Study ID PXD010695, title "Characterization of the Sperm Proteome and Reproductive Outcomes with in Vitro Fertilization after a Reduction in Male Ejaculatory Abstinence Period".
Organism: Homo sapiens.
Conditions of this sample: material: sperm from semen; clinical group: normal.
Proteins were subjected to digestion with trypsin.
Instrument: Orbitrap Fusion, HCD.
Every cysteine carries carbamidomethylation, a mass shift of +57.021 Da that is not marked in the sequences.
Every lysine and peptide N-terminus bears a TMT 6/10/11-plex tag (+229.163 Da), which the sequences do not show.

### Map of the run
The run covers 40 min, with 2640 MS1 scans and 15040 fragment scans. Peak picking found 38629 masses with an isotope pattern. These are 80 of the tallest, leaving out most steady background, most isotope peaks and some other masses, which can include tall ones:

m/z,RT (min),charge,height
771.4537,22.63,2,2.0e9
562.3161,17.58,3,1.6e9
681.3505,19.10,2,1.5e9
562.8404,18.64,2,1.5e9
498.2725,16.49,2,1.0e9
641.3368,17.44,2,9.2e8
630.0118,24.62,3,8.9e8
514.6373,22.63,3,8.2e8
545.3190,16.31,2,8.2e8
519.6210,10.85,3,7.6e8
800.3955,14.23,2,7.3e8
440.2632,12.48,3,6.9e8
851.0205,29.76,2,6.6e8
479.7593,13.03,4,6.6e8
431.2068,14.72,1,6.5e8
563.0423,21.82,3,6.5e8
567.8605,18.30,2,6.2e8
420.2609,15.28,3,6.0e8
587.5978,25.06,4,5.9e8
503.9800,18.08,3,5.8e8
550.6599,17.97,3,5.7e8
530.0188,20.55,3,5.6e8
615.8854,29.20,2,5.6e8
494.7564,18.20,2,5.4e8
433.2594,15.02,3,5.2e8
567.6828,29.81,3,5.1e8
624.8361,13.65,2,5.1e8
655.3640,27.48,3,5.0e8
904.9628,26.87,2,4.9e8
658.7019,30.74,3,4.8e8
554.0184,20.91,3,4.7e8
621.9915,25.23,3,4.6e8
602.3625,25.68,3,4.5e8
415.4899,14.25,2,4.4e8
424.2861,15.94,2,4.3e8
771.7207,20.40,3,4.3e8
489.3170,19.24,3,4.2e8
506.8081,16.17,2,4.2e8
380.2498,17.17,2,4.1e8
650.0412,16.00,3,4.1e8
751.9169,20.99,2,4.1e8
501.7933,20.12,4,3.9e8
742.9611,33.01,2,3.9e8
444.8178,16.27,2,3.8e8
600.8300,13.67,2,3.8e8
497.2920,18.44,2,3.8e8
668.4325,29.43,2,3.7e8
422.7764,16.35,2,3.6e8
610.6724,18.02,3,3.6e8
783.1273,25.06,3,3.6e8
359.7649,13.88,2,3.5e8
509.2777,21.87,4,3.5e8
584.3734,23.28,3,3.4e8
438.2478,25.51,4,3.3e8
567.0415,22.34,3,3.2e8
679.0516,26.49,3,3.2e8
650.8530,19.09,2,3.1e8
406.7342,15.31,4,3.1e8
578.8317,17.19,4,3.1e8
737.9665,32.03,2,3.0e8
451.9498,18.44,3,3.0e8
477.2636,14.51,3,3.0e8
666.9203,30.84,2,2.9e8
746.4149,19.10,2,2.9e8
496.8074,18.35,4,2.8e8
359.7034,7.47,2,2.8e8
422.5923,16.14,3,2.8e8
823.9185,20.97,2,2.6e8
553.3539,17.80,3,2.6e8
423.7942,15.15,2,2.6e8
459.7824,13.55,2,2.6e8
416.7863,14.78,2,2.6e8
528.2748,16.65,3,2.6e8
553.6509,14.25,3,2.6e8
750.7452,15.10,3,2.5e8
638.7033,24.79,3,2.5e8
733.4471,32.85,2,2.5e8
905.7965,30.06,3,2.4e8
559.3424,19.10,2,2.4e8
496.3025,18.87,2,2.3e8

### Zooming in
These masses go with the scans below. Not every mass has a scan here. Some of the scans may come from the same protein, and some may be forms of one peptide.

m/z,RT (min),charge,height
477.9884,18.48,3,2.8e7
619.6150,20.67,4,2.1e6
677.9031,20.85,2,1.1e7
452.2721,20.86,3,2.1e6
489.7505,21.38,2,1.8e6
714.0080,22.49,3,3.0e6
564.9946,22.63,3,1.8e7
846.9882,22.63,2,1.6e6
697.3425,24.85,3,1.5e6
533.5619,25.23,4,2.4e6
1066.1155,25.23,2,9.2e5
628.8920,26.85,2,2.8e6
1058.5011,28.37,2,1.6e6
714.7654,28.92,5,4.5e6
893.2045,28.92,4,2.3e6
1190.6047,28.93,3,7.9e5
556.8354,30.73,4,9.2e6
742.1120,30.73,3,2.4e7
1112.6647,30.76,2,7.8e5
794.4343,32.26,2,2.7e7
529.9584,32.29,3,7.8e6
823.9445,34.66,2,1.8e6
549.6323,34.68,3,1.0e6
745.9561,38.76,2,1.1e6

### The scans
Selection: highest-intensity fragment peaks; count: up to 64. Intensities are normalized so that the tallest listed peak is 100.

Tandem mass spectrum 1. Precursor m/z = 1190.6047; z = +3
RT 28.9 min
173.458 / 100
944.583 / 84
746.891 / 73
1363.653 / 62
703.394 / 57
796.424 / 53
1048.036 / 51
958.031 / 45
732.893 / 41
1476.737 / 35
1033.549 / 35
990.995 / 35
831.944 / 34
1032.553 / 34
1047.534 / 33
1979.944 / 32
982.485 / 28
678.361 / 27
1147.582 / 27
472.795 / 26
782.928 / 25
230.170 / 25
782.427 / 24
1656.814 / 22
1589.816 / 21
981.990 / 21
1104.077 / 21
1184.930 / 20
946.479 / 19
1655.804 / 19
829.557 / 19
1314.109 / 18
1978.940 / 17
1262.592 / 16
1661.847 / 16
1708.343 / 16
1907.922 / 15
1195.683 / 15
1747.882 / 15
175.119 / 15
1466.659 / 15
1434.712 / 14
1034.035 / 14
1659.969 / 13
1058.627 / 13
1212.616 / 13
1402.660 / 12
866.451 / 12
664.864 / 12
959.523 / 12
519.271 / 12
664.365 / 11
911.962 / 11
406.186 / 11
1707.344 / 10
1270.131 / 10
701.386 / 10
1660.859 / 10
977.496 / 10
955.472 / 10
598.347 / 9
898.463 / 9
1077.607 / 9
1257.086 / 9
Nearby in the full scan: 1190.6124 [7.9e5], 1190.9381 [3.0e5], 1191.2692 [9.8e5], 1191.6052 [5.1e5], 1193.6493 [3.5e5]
Top hit: LKEN(+0.98)NHCHVACSALITDDLTDAIICAR
Chance of being right: 0.98
Annotated peaks:
| m/z | ion |
|---|---|
| 175.12 | y1 |
| 230.17 | intact tag |
| 406.19 | y3 |
| 472.80 | b4 2+ |
| 519.27 | y4 |
| 598.35 | b6 2+ |
| 678.36 | b7 2+ |
| 703.39 | y6 |
| 746.89 | b8 2+ |
| 796.42 | b9 2+ |
| 829.56 | b3 |
| 831.94 | b10 2+ |
| 911.96 | b11 2+ |
| 944.58 | b4 |
| 946.48 | b12-H2O 2+ |
| 955.47 | b12 2+ |
| 981.99 | b13-H2O 2+ |
| 982.49 | b13-NH3 2+ |
| 991.00 | b13 2+ |
| 1032.55 | y9 |
| 1033.55 | y9 isotope |
| 1047.53 | b14 2+ |
| 1048.04 | b14 2+ isotope |
| 1058.63 | b5 |
| 1104.08 | b15 2+ |
| 1147.58 | y10 |
| 1184.93 | precursor-NH3 3+ |
| 1195.68 | b6 |
| 1363.65 | y12 |
| 1476.74 | y13 |
| 1589.82 | y14 |
| 1660.86 | y15 |
| 1747.88 | y16 |
| 1907.92 | y17 |
| 1978.94 | y18 |
| 1979.94 | y18 isotope |

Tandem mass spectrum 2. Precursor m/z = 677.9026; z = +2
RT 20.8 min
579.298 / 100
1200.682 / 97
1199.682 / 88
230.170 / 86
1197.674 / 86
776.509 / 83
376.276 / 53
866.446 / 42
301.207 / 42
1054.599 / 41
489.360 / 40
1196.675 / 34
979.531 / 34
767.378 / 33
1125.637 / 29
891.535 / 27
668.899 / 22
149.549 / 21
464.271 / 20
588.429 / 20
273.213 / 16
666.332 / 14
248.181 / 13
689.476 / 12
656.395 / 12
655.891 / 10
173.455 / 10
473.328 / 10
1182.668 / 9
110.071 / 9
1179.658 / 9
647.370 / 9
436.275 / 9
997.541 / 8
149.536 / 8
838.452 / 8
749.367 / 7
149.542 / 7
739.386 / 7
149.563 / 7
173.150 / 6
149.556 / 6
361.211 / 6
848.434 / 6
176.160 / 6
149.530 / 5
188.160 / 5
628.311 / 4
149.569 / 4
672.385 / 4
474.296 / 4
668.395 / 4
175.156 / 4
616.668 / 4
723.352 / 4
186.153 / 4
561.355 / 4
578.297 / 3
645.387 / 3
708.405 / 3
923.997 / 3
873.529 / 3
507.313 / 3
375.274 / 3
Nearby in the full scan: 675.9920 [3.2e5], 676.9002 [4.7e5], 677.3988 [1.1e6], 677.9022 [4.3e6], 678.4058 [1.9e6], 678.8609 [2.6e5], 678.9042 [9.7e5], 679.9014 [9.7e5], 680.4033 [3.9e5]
Top hit: AYDSTVLK
Chance of being right: 0.99
Annotated peaks:
| m/z | ion |
|---|---|
| 230.17 | intact tag |
| 273.21 | a1 |
| 301.21 | b1 |
| 376.28 | y1 |
| 436.28 | a2 |
| 464.27 | b2 |
| 489.36 | y2 |
| 579.30 | b3 |
| 588.43 | y3 |
| 666.33 | b4 |
| 668.90 | precursor-H2O 2+ |
| 689.48 | y4 |
| 739.39 | a5 |
| 749.37 | b5-H2O |
| 767.38 | b5 |
| 776.51 | y5 |
| 838.45 | a6 |
| 848.43 | b6-H2O |
| 866.45 | b6 |
| 873.53 | y6-H2O |
| 891.54 | y6 |
| 979.53 | b7 |
| 1054.60 | y7 |

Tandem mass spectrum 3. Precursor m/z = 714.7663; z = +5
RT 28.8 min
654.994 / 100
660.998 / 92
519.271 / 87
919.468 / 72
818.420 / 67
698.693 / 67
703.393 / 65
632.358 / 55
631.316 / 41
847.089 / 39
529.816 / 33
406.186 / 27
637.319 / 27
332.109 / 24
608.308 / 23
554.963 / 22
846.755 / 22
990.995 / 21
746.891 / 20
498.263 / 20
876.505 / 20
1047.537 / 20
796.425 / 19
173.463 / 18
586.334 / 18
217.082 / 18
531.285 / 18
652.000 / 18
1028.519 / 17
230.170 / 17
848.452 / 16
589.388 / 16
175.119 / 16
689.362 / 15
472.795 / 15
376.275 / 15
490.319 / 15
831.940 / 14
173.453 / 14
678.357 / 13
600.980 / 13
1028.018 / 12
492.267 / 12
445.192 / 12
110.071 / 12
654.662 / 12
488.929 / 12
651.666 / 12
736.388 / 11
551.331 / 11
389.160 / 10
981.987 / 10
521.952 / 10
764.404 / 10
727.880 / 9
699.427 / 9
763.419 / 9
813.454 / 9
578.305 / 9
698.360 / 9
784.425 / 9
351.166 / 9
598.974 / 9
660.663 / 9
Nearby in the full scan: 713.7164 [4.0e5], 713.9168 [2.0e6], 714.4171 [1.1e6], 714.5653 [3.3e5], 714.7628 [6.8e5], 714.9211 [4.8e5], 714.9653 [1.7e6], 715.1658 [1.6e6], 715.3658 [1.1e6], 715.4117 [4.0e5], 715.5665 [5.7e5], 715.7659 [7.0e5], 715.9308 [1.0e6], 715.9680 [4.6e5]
The same neutral mass as scan 1, in a different charge state and at about the same time. Recurring here: that scan's b9 2+, b10 2+, b13 2+, b14 2+, y1, y3, y4 and y6.
Top hit: LKEN(+0.98)NHCHVACSALITDDLTDAIICAR
Chance of being right: 0.80
Could also be: LKENN(+0.98)HCHVACSALITDDLTDAIICAR (0.15)
Positional isomers that this scan does not fully resolve.
Annotated peaks under the best match:
| m/z | ion |
|---|---|
| 110.07 | H immonium |
| 175.12 | y1 |
| 217.08 | int(TD) |
| 230.17 | intact tag |
| 332.11 | int(TDD) |
| 389.16 | y3-NH3 |
| 406.19 | y3 |
| 445.19 | int(ITDD) |
| 472.80 | b4 2+ |
| 498.26 | b8 3+ |
| 519.27 | y4 |
| 529.82 | b5 2+ |
| 531.29 | b9 3+ |
| 554.96 | b10 3+ |
| 608.31 | b11 3+ |
| 632.36 | y5 |
| 637.32 | b12 3+ |
| 661.00 | b13 3+ |
| 678.36 | b7 2+ |
| 698.69 | b14 3+ |
| 703.39 | y6 |
| 736.39 | b15 3+ |
| 746.89 | b8 2+ |
| 796.43 | b9 2+ |
| 818.42 | y7 |
| 831.94 | b10 2+ |
| 846.76 | b18 3+ |
| 847.09 | b18 3+ isotope |
| 919.47 | y8 |
| 981.99 | b13-H2O 2+ |
| 991.00 | b13 2+ |
| 1047.54 | b14 2+ |

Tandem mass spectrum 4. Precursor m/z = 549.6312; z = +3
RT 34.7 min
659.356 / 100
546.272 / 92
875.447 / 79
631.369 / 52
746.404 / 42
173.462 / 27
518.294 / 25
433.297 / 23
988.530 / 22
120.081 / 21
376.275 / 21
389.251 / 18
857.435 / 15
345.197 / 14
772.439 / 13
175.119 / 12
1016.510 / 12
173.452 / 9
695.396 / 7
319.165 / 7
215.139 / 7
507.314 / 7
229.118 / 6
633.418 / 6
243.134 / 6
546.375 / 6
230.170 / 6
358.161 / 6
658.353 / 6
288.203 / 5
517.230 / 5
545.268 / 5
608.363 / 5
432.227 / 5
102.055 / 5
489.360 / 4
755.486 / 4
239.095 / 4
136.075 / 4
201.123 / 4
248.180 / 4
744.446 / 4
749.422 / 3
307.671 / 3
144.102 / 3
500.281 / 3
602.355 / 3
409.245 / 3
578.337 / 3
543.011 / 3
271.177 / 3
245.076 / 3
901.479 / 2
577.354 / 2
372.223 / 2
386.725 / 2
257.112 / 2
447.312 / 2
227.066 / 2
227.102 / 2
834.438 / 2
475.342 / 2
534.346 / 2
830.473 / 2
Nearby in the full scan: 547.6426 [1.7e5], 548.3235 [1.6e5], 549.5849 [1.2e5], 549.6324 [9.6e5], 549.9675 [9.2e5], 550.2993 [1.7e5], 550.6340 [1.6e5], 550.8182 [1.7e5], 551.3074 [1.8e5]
Top hit: N(+0.98)SNILEDLETLR
Chance of being right: 0.99
Annotated peaks:
| m/z | ion |
|---|---|
| 102.06 | E immonium |
| 175.12 | y1 |
| 201.12 | int(DL-CO) |
| 215.14 | int(TL) |
| 227.07 | int(ED-H2O) |
| 229.12 | int(DL) |
| 230.17 | intact tag |
| 243.13 | int(LE) |
| 245.08 | int(ED) |
| 271.18 | y2-NH3 |
| 288.20 | y2 |
| 345.20 | b1 |
| 358.16 | int(LED) |
| 372.22 | y3-NH3 |
| 389.25 | y3 |
| 432.23 | b2 |
| 500.28 | y4-H2O |
| 518.29 | y4 |
| 546.27 | b3 |
| 659.36 | b4 |
| 744.45 | a5 |
| 746.40 | y6 |
| 772.44 | b5 |
| 857.44 | y7-H2O |
| 875.45 | y7 |
| 901.48 | b6 |
| 988.53 | y8 |
| 1016.51 | b7 |

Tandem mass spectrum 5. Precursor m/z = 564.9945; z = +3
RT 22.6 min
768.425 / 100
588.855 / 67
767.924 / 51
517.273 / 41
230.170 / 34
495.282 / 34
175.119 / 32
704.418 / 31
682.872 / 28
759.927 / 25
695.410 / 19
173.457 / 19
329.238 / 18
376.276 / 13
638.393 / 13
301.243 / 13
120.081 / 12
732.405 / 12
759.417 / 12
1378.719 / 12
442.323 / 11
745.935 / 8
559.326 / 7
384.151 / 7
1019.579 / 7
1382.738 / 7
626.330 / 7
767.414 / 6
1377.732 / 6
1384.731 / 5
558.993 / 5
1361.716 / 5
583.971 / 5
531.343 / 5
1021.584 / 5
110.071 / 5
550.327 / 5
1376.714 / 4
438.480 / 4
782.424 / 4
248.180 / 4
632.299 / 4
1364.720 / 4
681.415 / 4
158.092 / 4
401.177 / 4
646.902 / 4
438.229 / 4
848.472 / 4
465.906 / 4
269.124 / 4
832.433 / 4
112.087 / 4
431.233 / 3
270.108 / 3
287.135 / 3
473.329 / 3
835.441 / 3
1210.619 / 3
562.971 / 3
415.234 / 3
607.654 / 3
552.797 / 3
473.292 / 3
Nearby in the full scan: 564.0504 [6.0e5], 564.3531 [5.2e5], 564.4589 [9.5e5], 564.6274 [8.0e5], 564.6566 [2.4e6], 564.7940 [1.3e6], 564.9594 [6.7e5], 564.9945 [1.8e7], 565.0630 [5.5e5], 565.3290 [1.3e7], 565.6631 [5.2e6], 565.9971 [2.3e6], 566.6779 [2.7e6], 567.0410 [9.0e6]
Top hit: VLFDKDVNER
Chance of being right: 0.99
Annotated peaks:
| m/z | ion |
|---|---|
| 112.09 | R-NH3 immonium |
| 120.08 | F immonium |
| 158.09 | y1-NH3 |
| 175.12 | y1 |
| 230.17 | intact tag |
| 287.14 | y2-NH3 |
| 301.24 | a1 |
| 329.24 | b1 |
| 401.18 | y3-NH3 |
| 442.32 | b2 |
| 473.29 | int(DK) |
| 495.28 | y6 2+ |
| 517.27 | y4 |
| 531.34 | b5 2+ |
| 552.80 | y7 2+ |
| 558.99 | precursor-H2O 3+ |
| 559.33 | precursor-H2O 3+ isotope |
| 588.86 | b6 2+ |
| 626.33 | y8 2+ |
| 632.30 | y5 |
| 638.39 | b7 2+ |
| 682.87 | y9 2+ |
| 695.41 | b8 2+ |
| 704.42 | b4 |
| 759.93 | b9 2+ |

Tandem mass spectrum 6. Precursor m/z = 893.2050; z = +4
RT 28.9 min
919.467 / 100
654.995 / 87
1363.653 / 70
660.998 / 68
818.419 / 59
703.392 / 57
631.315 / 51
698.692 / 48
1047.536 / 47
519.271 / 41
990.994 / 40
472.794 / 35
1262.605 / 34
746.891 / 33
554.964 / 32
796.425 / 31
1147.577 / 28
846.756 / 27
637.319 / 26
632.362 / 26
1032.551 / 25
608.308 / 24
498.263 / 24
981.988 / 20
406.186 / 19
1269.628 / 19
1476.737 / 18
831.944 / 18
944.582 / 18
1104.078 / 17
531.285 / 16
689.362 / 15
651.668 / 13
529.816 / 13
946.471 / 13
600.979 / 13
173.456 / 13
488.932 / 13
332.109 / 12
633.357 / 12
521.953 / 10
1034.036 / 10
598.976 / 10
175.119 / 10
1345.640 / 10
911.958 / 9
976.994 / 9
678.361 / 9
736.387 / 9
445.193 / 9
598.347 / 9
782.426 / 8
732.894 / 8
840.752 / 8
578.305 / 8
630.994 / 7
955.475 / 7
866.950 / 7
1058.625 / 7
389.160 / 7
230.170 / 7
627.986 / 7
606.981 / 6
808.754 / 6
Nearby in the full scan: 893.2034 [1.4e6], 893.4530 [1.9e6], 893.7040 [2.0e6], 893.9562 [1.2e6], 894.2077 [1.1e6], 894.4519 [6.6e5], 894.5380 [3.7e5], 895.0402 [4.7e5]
The same neutral mass as scan 1, at another charge and at about the same time. Shared peaks include that scan's y1, y3, y4, y6, y9, y10, y12 and y13.
Top hit: LKEN(+0.98)NHCHVACSALITDDLTDAIICAR
Chance of being right: 0.95
Annotated peaks:
| m/z | ion |
|---|---|
| 175.12 | y1 |
| 230.17 | intact tag |
| 332.11 | int(TDD) |
| 389.16 | y3-NH3 |
| 406.19 | y3 |
| 445.19 | int(ITDD) |
| 472.79 | b4 2+ |
| 498.26 | b8 3+ |
| 519.27 | y4 |
| 529.82 | b5 2+ |
| 531.29 | b9 3+ |
| 554.96 | b10 3+ |
| 598.35 | b6 2+ |
| 608.31 | b11 3+ |
| 637.32 | b12 3+ |
| 661.00 | b13 3+ |
| 678.36 | b7 2+ |
| 698.69 | b14 3+ |
| 703.39 | y6 |
| 736.39 | b15 3+ |
| 746.89 | b8 2+ |
| 796.43 | b9 2+ |
| 818.42 | y7 |
| 831.94 | b10 2+ |
| 846.76 | b18 3+ |
| 911.96 | b11 2+ |
| 919.47 | y8 |
| 944.58 | b4 |
| 946.47 | b12-H2O 2+ |
| 955.48 | b12 2+ |
| 981.99 | b13-H2O 2+ |
| 990.99 | b13 2+ |
| 1032.55 | y9 |
| 1047.54 | b14 2+ |
| 1058.63 | b5 |
| 1104.08 | b15 2+ |
| 1147.58 | y10 |
| 1262.61 | y11 |
| 1269.63 | b18 2+ |
| 1345.64 | y12-H2O |
| 1363.65 | y12 |
| 1476.74 | y13 |

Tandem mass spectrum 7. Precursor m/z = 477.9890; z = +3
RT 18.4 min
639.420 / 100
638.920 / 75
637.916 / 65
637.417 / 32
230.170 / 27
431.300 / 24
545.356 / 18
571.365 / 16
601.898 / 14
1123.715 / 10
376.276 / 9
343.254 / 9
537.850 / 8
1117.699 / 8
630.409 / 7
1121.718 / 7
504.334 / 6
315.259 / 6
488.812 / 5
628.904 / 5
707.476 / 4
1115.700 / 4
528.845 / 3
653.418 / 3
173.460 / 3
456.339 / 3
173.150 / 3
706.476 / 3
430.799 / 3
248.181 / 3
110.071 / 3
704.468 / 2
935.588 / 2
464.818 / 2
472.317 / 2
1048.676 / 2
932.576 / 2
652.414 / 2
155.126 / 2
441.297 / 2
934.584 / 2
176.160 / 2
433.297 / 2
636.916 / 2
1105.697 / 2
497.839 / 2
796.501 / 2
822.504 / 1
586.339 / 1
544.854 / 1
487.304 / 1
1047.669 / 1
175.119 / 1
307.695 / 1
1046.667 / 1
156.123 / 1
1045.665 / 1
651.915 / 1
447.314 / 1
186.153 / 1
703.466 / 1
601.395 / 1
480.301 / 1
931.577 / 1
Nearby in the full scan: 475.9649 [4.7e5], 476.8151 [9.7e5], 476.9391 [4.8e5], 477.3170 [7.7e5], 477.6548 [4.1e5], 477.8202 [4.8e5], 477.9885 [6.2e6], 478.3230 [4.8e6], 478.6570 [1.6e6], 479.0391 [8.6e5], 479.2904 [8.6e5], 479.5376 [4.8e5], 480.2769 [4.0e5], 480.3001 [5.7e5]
Top hit: LLDAKGK
Chance of being right: 0.55
Could also be: LLDKAGK (0.15); something unlisted (0.30)
The peaks leave doubt about the order of one residue pair.
Annotated peaks under the best match:
| m/z | ion |
|---|---|
| 230.17 | intact tag |
| 315.26 | a1 |
| 343.25 | b1 |
| 376.28 | y1 |
| 431.30 | y4 2+ |
| 433.30 | y2 |
| 456.34 | b2 |
| 472.32 | precursor-NH3 3+ |
| 480.30 | y5-NH3 2+ |
| 488.81 | y5 2+ |
| 528.85 | b6 2+ |
| 545.36 | y6 2+ |
| 571.37 | b3 |

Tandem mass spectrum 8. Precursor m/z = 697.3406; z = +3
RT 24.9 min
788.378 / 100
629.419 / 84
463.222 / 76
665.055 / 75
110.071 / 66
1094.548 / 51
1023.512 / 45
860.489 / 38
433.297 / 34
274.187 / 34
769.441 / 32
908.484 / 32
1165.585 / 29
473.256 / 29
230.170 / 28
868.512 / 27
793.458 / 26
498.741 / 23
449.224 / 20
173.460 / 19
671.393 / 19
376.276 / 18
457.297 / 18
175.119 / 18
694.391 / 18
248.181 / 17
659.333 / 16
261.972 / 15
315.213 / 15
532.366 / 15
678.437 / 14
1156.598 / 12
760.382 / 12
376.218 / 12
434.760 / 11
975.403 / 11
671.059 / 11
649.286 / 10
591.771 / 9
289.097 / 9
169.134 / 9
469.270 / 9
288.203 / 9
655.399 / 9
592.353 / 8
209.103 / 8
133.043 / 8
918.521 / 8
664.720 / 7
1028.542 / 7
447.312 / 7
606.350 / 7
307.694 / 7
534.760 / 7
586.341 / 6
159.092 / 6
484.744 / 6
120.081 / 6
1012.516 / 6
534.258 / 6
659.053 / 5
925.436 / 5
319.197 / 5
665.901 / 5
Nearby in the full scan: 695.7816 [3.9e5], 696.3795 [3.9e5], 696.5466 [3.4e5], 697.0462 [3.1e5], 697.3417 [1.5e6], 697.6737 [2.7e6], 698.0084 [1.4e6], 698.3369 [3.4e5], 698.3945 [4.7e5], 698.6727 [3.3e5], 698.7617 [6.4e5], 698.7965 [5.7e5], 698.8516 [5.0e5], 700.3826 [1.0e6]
Top hit: QDWEHAAN(+0.98)DVSFATIR
Chance of being right: 0.99
Annotated peaks:
| m/z | ion |
|---|---|
| 110.07 | H immonium |
| 120.08 | F immonium |
| 159.09 | W immonium |
| 175.12 | y1 |
| 209.10 | int(HA) |
| 230.17 | intact tag |
| 288.20 | y2 |
| 463.22 | b5 2+ |
| 473.26 | b2 |
| 498.74 | b6 2+ |
| 534.26 | b7 2+ |
| 534.76 | b7 2+ isotope |
| 591.77 | b8 2+ |
| 649.29 | b9 2+ |
| 659.33 | b3 |
| 694.39 | y6 |
| 760.38 | a4 |
| 788.38 | b4 |
| 793.46 | y7 |
| 908.48 | y8 |
| 925.44 | b5 |
| 1023.51 | y9 |
| 1094.55 | y10 |
| 1165.59 | y11 |

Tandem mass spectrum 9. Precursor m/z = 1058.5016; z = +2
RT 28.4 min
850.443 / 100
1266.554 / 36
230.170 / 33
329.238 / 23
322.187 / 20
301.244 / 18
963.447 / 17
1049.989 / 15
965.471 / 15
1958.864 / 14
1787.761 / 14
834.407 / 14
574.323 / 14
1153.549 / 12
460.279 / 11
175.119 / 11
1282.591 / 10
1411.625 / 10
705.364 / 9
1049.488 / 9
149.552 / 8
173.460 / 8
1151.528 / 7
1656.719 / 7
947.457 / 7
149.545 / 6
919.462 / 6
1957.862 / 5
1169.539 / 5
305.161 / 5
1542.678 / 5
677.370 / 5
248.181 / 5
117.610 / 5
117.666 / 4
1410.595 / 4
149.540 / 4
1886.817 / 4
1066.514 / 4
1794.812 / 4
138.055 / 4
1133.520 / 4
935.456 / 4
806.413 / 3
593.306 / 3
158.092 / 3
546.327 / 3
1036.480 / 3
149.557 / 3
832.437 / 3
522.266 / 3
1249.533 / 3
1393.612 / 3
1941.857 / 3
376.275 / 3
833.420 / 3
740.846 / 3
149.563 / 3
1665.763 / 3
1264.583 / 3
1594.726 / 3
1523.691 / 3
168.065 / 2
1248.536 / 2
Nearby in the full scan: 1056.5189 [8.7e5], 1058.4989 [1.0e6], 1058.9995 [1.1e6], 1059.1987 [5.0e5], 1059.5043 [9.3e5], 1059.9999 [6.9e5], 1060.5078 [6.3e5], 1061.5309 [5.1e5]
Top hit: VMNMEESTN(+0.98)GSLAAEFR
Chance of being right: 0.99
Annotated peaks:
| m/z | ion |
|---|---|
| 158.09 | y1-NH3 |
| 175.12 | y1 |
| 230.17 | intact tag |
| 301.24 | a1 |
| 305.16 | y2-NH3 |
| 322.19 | y2 |
| 329.24 | b1 |
| 460.28 | b2 |
| 522.27 | y4 |
| 546.33 | a3 |
| 574.32 | b3 |
| 593.31 | y5 |
| 677.37 | a4 |
| 705.36 | b4 |
| 806.41 | a5 |
| 832.44 | y8-H2O |
| 833.42 | y8-NH3 |
| 834.41 | b5 |
| 850.44 | y8 |
| 935.46 | a6 |
| 947.46 | y9-H2O |
| 963.45 | b6 |
| 965.47 | y9 |
| 1049.49 | precursor-H2O 2+ |
| 1049.99 | precursor-NH3 2+ |
| 1066.51 | y10 |
| 1133.52 | b8-H2O |
| 1151.53 | b8 |
| 1153.55 | y11 |
| 1248.54 | b9-H2O |
| 1249.53 | b9-NH3 |
| 1264.58 | y12-H2O |
| 1266.55 | b9 |
| 1282.59 | y12 |
| 1393.61 | y13-H2O |
| 1410.60 | b11 |
| 1411.63 | y13 |
| 1523.69 | b12 |
| 1542.68 | y14 |
| 1594.73 | b13 |
| 1656.72 | y15 |
| 1665.76 | b14 |
| 1787.76 | y16 |
| 1794.81 | b15 |
| 1941.86 | b16 |

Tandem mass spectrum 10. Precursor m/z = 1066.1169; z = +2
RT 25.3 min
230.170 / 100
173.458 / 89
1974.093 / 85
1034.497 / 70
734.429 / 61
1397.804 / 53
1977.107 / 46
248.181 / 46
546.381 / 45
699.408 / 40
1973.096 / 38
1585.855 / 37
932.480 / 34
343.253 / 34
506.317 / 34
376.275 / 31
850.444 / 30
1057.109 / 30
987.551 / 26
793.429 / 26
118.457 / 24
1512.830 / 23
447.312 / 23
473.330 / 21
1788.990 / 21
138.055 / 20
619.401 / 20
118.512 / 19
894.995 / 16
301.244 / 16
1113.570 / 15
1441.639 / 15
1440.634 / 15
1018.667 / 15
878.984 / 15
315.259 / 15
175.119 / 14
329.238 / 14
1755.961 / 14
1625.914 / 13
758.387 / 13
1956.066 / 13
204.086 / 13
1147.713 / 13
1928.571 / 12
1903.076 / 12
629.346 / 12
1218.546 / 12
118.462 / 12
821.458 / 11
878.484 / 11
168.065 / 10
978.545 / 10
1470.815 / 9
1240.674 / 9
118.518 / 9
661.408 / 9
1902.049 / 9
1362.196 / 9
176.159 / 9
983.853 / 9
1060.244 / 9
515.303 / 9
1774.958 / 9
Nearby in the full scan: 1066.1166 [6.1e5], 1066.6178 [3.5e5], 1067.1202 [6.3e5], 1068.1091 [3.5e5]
Top hit: LYIDSYEKDVAK
Chance of being right: 0.99
Annotated peaks:
| m/z | ion |
|---|---|
| 230.17 | intact tag |
| 315.26 | a1 |
| 343.25 | b1 |
| 376.28 | y1 |
| 447.31 | y2 |
| 506.32 | b2 |
| 546.38 | y3 |
| 619.40 | b3 |
| 661.41 | y4 |
| 699.41 | y8 2+ |
| 734.43 | b4 |
| 793.43 | b9 2+ |
| 821.46 | b5 |
| 878.48 | b11 2+ |
| 878.98 | b11 2+ isotope |
| 895.00 | y11 2+ |
| 1018.67 | y5 |
| 1057.11 | precursor-H2O 2+ |
| 1113.57 | b7 |
| 1147.71 | y6 |
| 1397.80 | y8 |
| 1470.82 | b8 |
| 1512.83 | y9 |
| 1585.86 | b9 |
| 1625.91 | y10 |
| 1755.96 | b11 |
| 1788.99 | y11 |

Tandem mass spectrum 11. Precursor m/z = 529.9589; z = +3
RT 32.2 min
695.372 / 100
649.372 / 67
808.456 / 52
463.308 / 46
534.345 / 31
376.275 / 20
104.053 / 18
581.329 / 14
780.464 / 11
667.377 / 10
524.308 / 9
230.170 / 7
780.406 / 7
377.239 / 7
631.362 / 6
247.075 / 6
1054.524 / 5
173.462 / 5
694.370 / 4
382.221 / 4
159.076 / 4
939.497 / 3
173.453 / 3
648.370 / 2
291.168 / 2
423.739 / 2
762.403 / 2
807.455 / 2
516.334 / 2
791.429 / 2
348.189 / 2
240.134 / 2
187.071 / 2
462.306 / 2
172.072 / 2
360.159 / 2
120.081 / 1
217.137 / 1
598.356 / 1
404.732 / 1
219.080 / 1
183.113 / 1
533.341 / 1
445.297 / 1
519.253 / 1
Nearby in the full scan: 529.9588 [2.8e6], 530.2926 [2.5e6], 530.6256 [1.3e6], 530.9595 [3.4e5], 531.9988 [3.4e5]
Top hit: FFGNLMDASK
Chance of being right: 0.99
Annotated peaks:
| m/z | ion |
|---|---|
| 104.05 | M immonium |
| 120.08 | F immonium |
| 159.08 | int(AS) |
| 172.07 | int(GN) |
| 187.07 | int(DA) |
| 219.08 | int(MD-CO) |
| 230.17 | intact tag |
| 247.08 | int(MD) |
| 360.16 | int(LMD) |
| 376.28 | y1 |
| 377.24 | b1 |
| 445.30 | y2-H2O |
| 463.31 | y2 |
| 516.33 | y3-H2O |
| 524.31 | b2 |
| 534.35 | y3 |
| 581.33 | b3 |
| 631.36 | y4-H2O |
| 649.37 | y4 |
| 667.38 | a4 |
| 695.37 | b4 |
| 762.40 | y5-H2O |
| 780.41 | y5 |
| 780.46 | a5 |
| 791.43 | b5-NH3 |
| 808.46 | b5 |
| 939.50 | b6 |
| 1054.52 | b7 |

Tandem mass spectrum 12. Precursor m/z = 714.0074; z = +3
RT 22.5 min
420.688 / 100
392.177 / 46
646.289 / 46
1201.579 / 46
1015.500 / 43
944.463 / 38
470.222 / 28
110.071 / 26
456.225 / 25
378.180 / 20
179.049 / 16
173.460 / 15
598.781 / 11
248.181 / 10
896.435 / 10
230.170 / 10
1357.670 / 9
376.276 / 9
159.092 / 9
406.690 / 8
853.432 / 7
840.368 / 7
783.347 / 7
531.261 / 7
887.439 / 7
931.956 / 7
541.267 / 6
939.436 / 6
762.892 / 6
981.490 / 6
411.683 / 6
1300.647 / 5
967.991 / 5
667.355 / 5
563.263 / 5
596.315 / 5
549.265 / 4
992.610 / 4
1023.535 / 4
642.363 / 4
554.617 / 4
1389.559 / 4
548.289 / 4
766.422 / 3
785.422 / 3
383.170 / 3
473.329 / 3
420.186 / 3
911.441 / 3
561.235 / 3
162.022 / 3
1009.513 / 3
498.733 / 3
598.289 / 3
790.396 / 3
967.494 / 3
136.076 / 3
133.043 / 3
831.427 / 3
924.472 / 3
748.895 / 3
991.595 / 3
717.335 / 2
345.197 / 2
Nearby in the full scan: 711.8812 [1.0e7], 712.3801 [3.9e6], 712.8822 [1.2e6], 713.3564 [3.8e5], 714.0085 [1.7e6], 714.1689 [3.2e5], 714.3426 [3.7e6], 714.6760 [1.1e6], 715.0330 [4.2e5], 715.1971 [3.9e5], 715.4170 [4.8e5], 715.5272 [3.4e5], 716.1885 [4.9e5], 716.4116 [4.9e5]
Top hit: DGEDHGVWAGGLRPDAVC
Chance of being right: 0.99
Annotated peaks:
| m/z | ion |
|---|---|
| 110.07 | H immonium |
| 133.04 | C(cam) immonium |
| 159.09 | W immonium |
| 179.05 | y1 |
| 230.17 | intact tag |
| 345.20 | b1 |
| 383.17 | b5-H2O 2+ |
| 392.18 | b5 2+ |
| 411.68 | b6-H2O 2+ |
| 420.69 | b6 2+ |
| 470.22 | b7 2+ |
| 531.26 | b3 |
| 561.24 | y5 |
| 563.26 | b8 2+ |
| 598.78 | b9 2+ |
| 646.29 | b4 |
| 717.34 | y6 |
| 783.35 | b5 |
| 790.40 | b13 2+ |
| 840.37 | b6 |
| 887.44 | y8 |
| 896.44 | b15 2+ |
| 911.44 | a7 |
| 931.96 | b16 2+ |
| 939.44 | b7 |
| 944.46 | y9 |
| 981.49 | b17 2+ |
| 1015.50 | y10 |
| 1201.58 | y11 |
| 1300.65 | y12 |
| 1357.67 | y13 |

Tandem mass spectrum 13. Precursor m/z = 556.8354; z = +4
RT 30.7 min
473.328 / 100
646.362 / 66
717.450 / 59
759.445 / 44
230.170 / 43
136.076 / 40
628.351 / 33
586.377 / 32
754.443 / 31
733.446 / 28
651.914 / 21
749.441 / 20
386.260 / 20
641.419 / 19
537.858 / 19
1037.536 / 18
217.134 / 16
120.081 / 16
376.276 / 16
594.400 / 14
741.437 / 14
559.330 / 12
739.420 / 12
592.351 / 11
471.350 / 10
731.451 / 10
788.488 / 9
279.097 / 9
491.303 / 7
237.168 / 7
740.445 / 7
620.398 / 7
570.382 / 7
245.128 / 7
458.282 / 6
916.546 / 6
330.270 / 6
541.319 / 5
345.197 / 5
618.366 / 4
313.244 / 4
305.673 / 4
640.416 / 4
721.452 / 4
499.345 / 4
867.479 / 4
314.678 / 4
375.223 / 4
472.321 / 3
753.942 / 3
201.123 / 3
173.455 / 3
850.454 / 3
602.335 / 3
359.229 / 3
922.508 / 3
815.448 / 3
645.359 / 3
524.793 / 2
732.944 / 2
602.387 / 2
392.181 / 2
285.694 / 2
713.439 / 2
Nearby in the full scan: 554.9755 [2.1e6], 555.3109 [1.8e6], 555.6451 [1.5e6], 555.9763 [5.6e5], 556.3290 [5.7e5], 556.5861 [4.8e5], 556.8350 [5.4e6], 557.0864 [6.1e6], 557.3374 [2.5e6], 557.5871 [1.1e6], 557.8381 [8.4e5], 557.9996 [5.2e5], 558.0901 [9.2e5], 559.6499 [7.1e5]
Top hit: DLTSIYDIKPFPK
Chance of being right: 0.99
Annotated peaks:
| m/z | ion |
|---|---|
| 120.08 | F immonium |
| 136.08 | Y immonium |
| 201.12 | int(SI) |
| 217.13 | int(PF-CO) |
| 230.17 | intact tag |
| 237.17 | y2 2+ |
| 245.13 | int(PF) |
| 279.10 | int(YD) |
| 345.20 | b1 |
| 359.23 | y4 2+ |
| 376.28 | y1 |
| 392.18 | int(IYD) |
| 458.28 | b2 |
| 471.35 | int(IK) |
| 473.33 | y2 |
| 537.86 | y5 2+ |
| 541.32 | b3-H2O |
| 559.33 | b3 |
| 586.38 | int(DIK) |
| 594.40 | y6 2+ |
| 602.39 | y3-H2O |
| 618.37 | a4 |
| 620.40 | y3 |
| 628.35 | b4-H2O |
| 646.36 | b4 |
| 651.91 | y7 2+ |
| 717.45 | y4 |
| 731.45 | a5 |
| 733.45 | y8 2+ |
| 741.44 | b5-H2O |
| 749.44 | int(YDIK) |
| 754.44 | b9 2+ |
| 759.45 | b5 |
| 922.51 | b6 |
| 1037.54 | b7 |

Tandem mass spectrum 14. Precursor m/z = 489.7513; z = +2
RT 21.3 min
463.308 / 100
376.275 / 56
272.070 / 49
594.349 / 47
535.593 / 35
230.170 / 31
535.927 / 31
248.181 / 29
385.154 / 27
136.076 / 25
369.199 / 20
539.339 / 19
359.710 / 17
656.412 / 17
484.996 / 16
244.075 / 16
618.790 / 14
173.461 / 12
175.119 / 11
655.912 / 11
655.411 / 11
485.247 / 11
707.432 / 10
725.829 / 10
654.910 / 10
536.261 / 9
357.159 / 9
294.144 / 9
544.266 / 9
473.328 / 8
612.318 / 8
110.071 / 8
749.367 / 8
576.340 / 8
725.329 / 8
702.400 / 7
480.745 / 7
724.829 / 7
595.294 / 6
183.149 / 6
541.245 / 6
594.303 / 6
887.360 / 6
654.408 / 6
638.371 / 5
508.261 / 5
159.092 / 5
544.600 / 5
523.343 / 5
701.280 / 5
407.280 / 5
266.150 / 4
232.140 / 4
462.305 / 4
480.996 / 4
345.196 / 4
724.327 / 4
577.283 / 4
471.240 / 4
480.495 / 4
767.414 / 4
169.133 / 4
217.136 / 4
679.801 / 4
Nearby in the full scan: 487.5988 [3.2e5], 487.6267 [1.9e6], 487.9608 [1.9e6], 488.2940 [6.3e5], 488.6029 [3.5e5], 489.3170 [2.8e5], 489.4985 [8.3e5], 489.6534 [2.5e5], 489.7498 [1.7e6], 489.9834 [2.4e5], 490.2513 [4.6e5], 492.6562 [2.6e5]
Top hit: no confident match

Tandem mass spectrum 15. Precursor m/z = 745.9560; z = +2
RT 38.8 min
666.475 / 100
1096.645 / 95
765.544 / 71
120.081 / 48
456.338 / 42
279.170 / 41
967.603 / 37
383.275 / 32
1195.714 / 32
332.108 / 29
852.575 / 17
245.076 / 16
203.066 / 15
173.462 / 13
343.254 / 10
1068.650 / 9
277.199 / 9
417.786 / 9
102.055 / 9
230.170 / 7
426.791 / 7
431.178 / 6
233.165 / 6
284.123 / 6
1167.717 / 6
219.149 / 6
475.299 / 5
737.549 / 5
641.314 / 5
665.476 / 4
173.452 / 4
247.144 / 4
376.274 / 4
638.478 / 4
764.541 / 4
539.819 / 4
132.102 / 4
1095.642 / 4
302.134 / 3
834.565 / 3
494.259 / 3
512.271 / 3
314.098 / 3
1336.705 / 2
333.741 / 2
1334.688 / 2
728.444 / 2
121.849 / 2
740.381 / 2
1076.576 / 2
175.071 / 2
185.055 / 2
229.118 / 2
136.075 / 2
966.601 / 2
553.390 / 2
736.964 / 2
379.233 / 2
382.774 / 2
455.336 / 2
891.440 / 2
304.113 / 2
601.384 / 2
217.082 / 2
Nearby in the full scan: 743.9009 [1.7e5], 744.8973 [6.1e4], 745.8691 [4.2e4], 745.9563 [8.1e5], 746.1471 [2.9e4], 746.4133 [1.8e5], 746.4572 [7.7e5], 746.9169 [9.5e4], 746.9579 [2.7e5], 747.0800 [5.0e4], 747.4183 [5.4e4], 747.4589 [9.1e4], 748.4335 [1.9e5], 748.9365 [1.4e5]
Top hit: unassigned

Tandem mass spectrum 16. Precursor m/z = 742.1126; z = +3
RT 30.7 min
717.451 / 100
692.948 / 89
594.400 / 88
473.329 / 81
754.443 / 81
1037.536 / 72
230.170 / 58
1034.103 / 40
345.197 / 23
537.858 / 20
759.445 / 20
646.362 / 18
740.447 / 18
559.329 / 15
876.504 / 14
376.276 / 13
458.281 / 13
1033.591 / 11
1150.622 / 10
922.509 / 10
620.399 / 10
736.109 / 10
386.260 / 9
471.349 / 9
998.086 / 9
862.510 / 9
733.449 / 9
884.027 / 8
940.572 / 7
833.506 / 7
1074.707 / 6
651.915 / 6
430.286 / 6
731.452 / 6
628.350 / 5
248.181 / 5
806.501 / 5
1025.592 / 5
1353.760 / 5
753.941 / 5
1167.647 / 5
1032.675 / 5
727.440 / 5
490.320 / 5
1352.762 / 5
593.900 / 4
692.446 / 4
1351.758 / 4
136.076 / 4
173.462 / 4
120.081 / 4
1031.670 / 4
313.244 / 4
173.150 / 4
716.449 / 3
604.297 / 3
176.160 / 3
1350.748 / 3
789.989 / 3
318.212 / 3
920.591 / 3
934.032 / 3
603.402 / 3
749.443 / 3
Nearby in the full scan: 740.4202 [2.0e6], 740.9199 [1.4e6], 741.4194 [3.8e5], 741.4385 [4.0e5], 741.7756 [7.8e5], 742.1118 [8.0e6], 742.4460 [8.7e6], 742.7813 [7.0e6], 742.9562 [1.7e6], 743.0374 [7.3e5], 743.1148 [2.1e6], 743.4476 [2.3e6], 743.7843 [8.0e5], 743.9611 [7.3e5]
The same neutral mass as scan 13, in a different charge state and at about the same time. The peaks in common include that scan's y1, y2, y3, y4, y5 2+, y6 2+, y7 2+ and y8 2+.
Top hit: DLTSIYDIKPFPK
Chance of being right: 0.99
Annotated peaks:
| m/z | ion |
|---|---|
| 120.08 | F immonium |
| 136.08 | Y immonium |
| 230.17 | intact tag |
| 345.20 | b1 |
| 376.28 | y1 |
| 430.29 | a2 |
| 458.28 | b2 |
| 471.35 | int(IK) |
| 473.33 | y2 |
| 537.86 | y5 2+ |
| 559.33 | b3 |
| 594.40 | y6 2+ |
| 620.40 | y3 |
| 628.35 | b4-H2O |
| 646.36 | b4 |
| 651.92 | y7 2+ |
| 717.45 | y4 |
| 731.45 | a5 |
| 733.45 | y8 2+ |
| 736.11 | precursor-H2O 3+ |
| 749.44 | int(YDIK) |
| 754.44 | b9 2+ |
| 759.45 | b5 |
| 789.99 | y9 2+ |
| 833.51 | y10 2+ |
| 876.50 | b11 2+ |
| 884.03 | y11 2+ |
| 922.51 | b6 |
| 940.57 | y12 2+ |
| 1037.54 | b7 |
| 1074.71 | y5 |
| 1150.62 | b8 |

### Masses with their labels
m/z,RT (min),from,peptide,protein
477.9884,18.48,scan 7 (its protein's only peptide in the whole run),LLDAKGK (uncertain),"EPS8, if the peptide is right (rests on one peptide)"
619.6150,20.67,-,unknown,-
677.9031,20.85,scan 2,AYDSTVLK,SPMIP4
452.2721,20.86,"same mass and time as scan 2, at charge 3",AYDSTVLK,SPMIP4
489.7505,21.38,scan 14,unknown,-
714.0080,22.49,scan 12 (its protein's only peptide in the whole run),DGEDHGVWAGGLRPDAVC,TEKT1 (rests on one peptide)
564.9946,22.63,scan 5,VLFDKDVNER,STAT1
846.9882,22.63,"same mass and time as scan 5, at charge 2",VLFDKDVNER,STAT1
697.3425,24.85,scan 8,QDWEHAAN(+0.98)DVSFATIR,STAT1
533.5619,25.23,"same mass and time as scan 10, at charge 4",LYIDSYEKDVAK,PGM1
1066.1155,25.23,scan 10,LYIDSYEKDVAK,PGM1
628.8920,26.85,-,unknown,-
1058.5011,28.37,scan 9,VMNMEESTN(+0.98)GSLAAEFR,STAT1
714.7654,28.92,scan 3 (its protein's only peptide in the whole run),LKEN(+0.98)NHCHVACSALITDDLTDAIICAR (site uncertain),LYZL1 (rests on one peptide)
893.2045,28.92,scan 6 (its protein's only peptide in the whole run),LKEN(+0.98)NHCHVACSALITDDLTDAIICAR,LYZL1 (rests on one peptide)
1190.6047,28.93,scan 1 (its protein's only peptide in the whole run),LKEN(+0.98)NHCHVACSALITDDLTDAIICAR,LYZL1 (rests on one peptide)
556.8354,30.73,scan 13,DLTSIYDIKPFPK,SPMIP4
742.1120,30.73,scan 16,DLTSIYDIKPFPK,SPMIP4
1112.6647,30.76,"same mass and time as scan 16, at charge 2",DLTSIYDIKPFPK,SPMIP4
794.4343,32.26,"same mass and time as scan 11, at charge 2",FFGNLMDASK,PGM1
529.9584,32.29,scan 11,FFGNLMDASK,PGM1
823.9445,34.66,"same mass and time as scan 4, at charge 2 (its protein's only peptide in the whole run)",N(+0.98)SNILEDLETLR,ARCN1 (rests on one peptide)
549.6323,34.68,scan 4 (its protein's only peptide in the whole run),N(+0.98)SNILEDLETLR,ARCN1 (rests on one peptide)
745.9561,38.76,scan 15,unknown,-

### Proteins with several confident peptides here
- Scans 2, 13 and 16: 2 peptides of Sperm-associated microtubule inner protein 4 (SPMIP4, Q8N865). These scans cover residues 189-196 and 419-431 of its 590 residues.
- Scans 5, 8 and 9: 3 peptides of Signal transducer and activator of transcription 1-alpha/beta (STAT1, P42224). These scans cover residues 41-56, 362-371 and 389-405 of its 750 residues.
- Scans 10 and 11: 2 peptides of Phosphoglucomutase-1 (PGM1, P36871). These scans cover residues 361-370 and 516-527 of its 562 residues.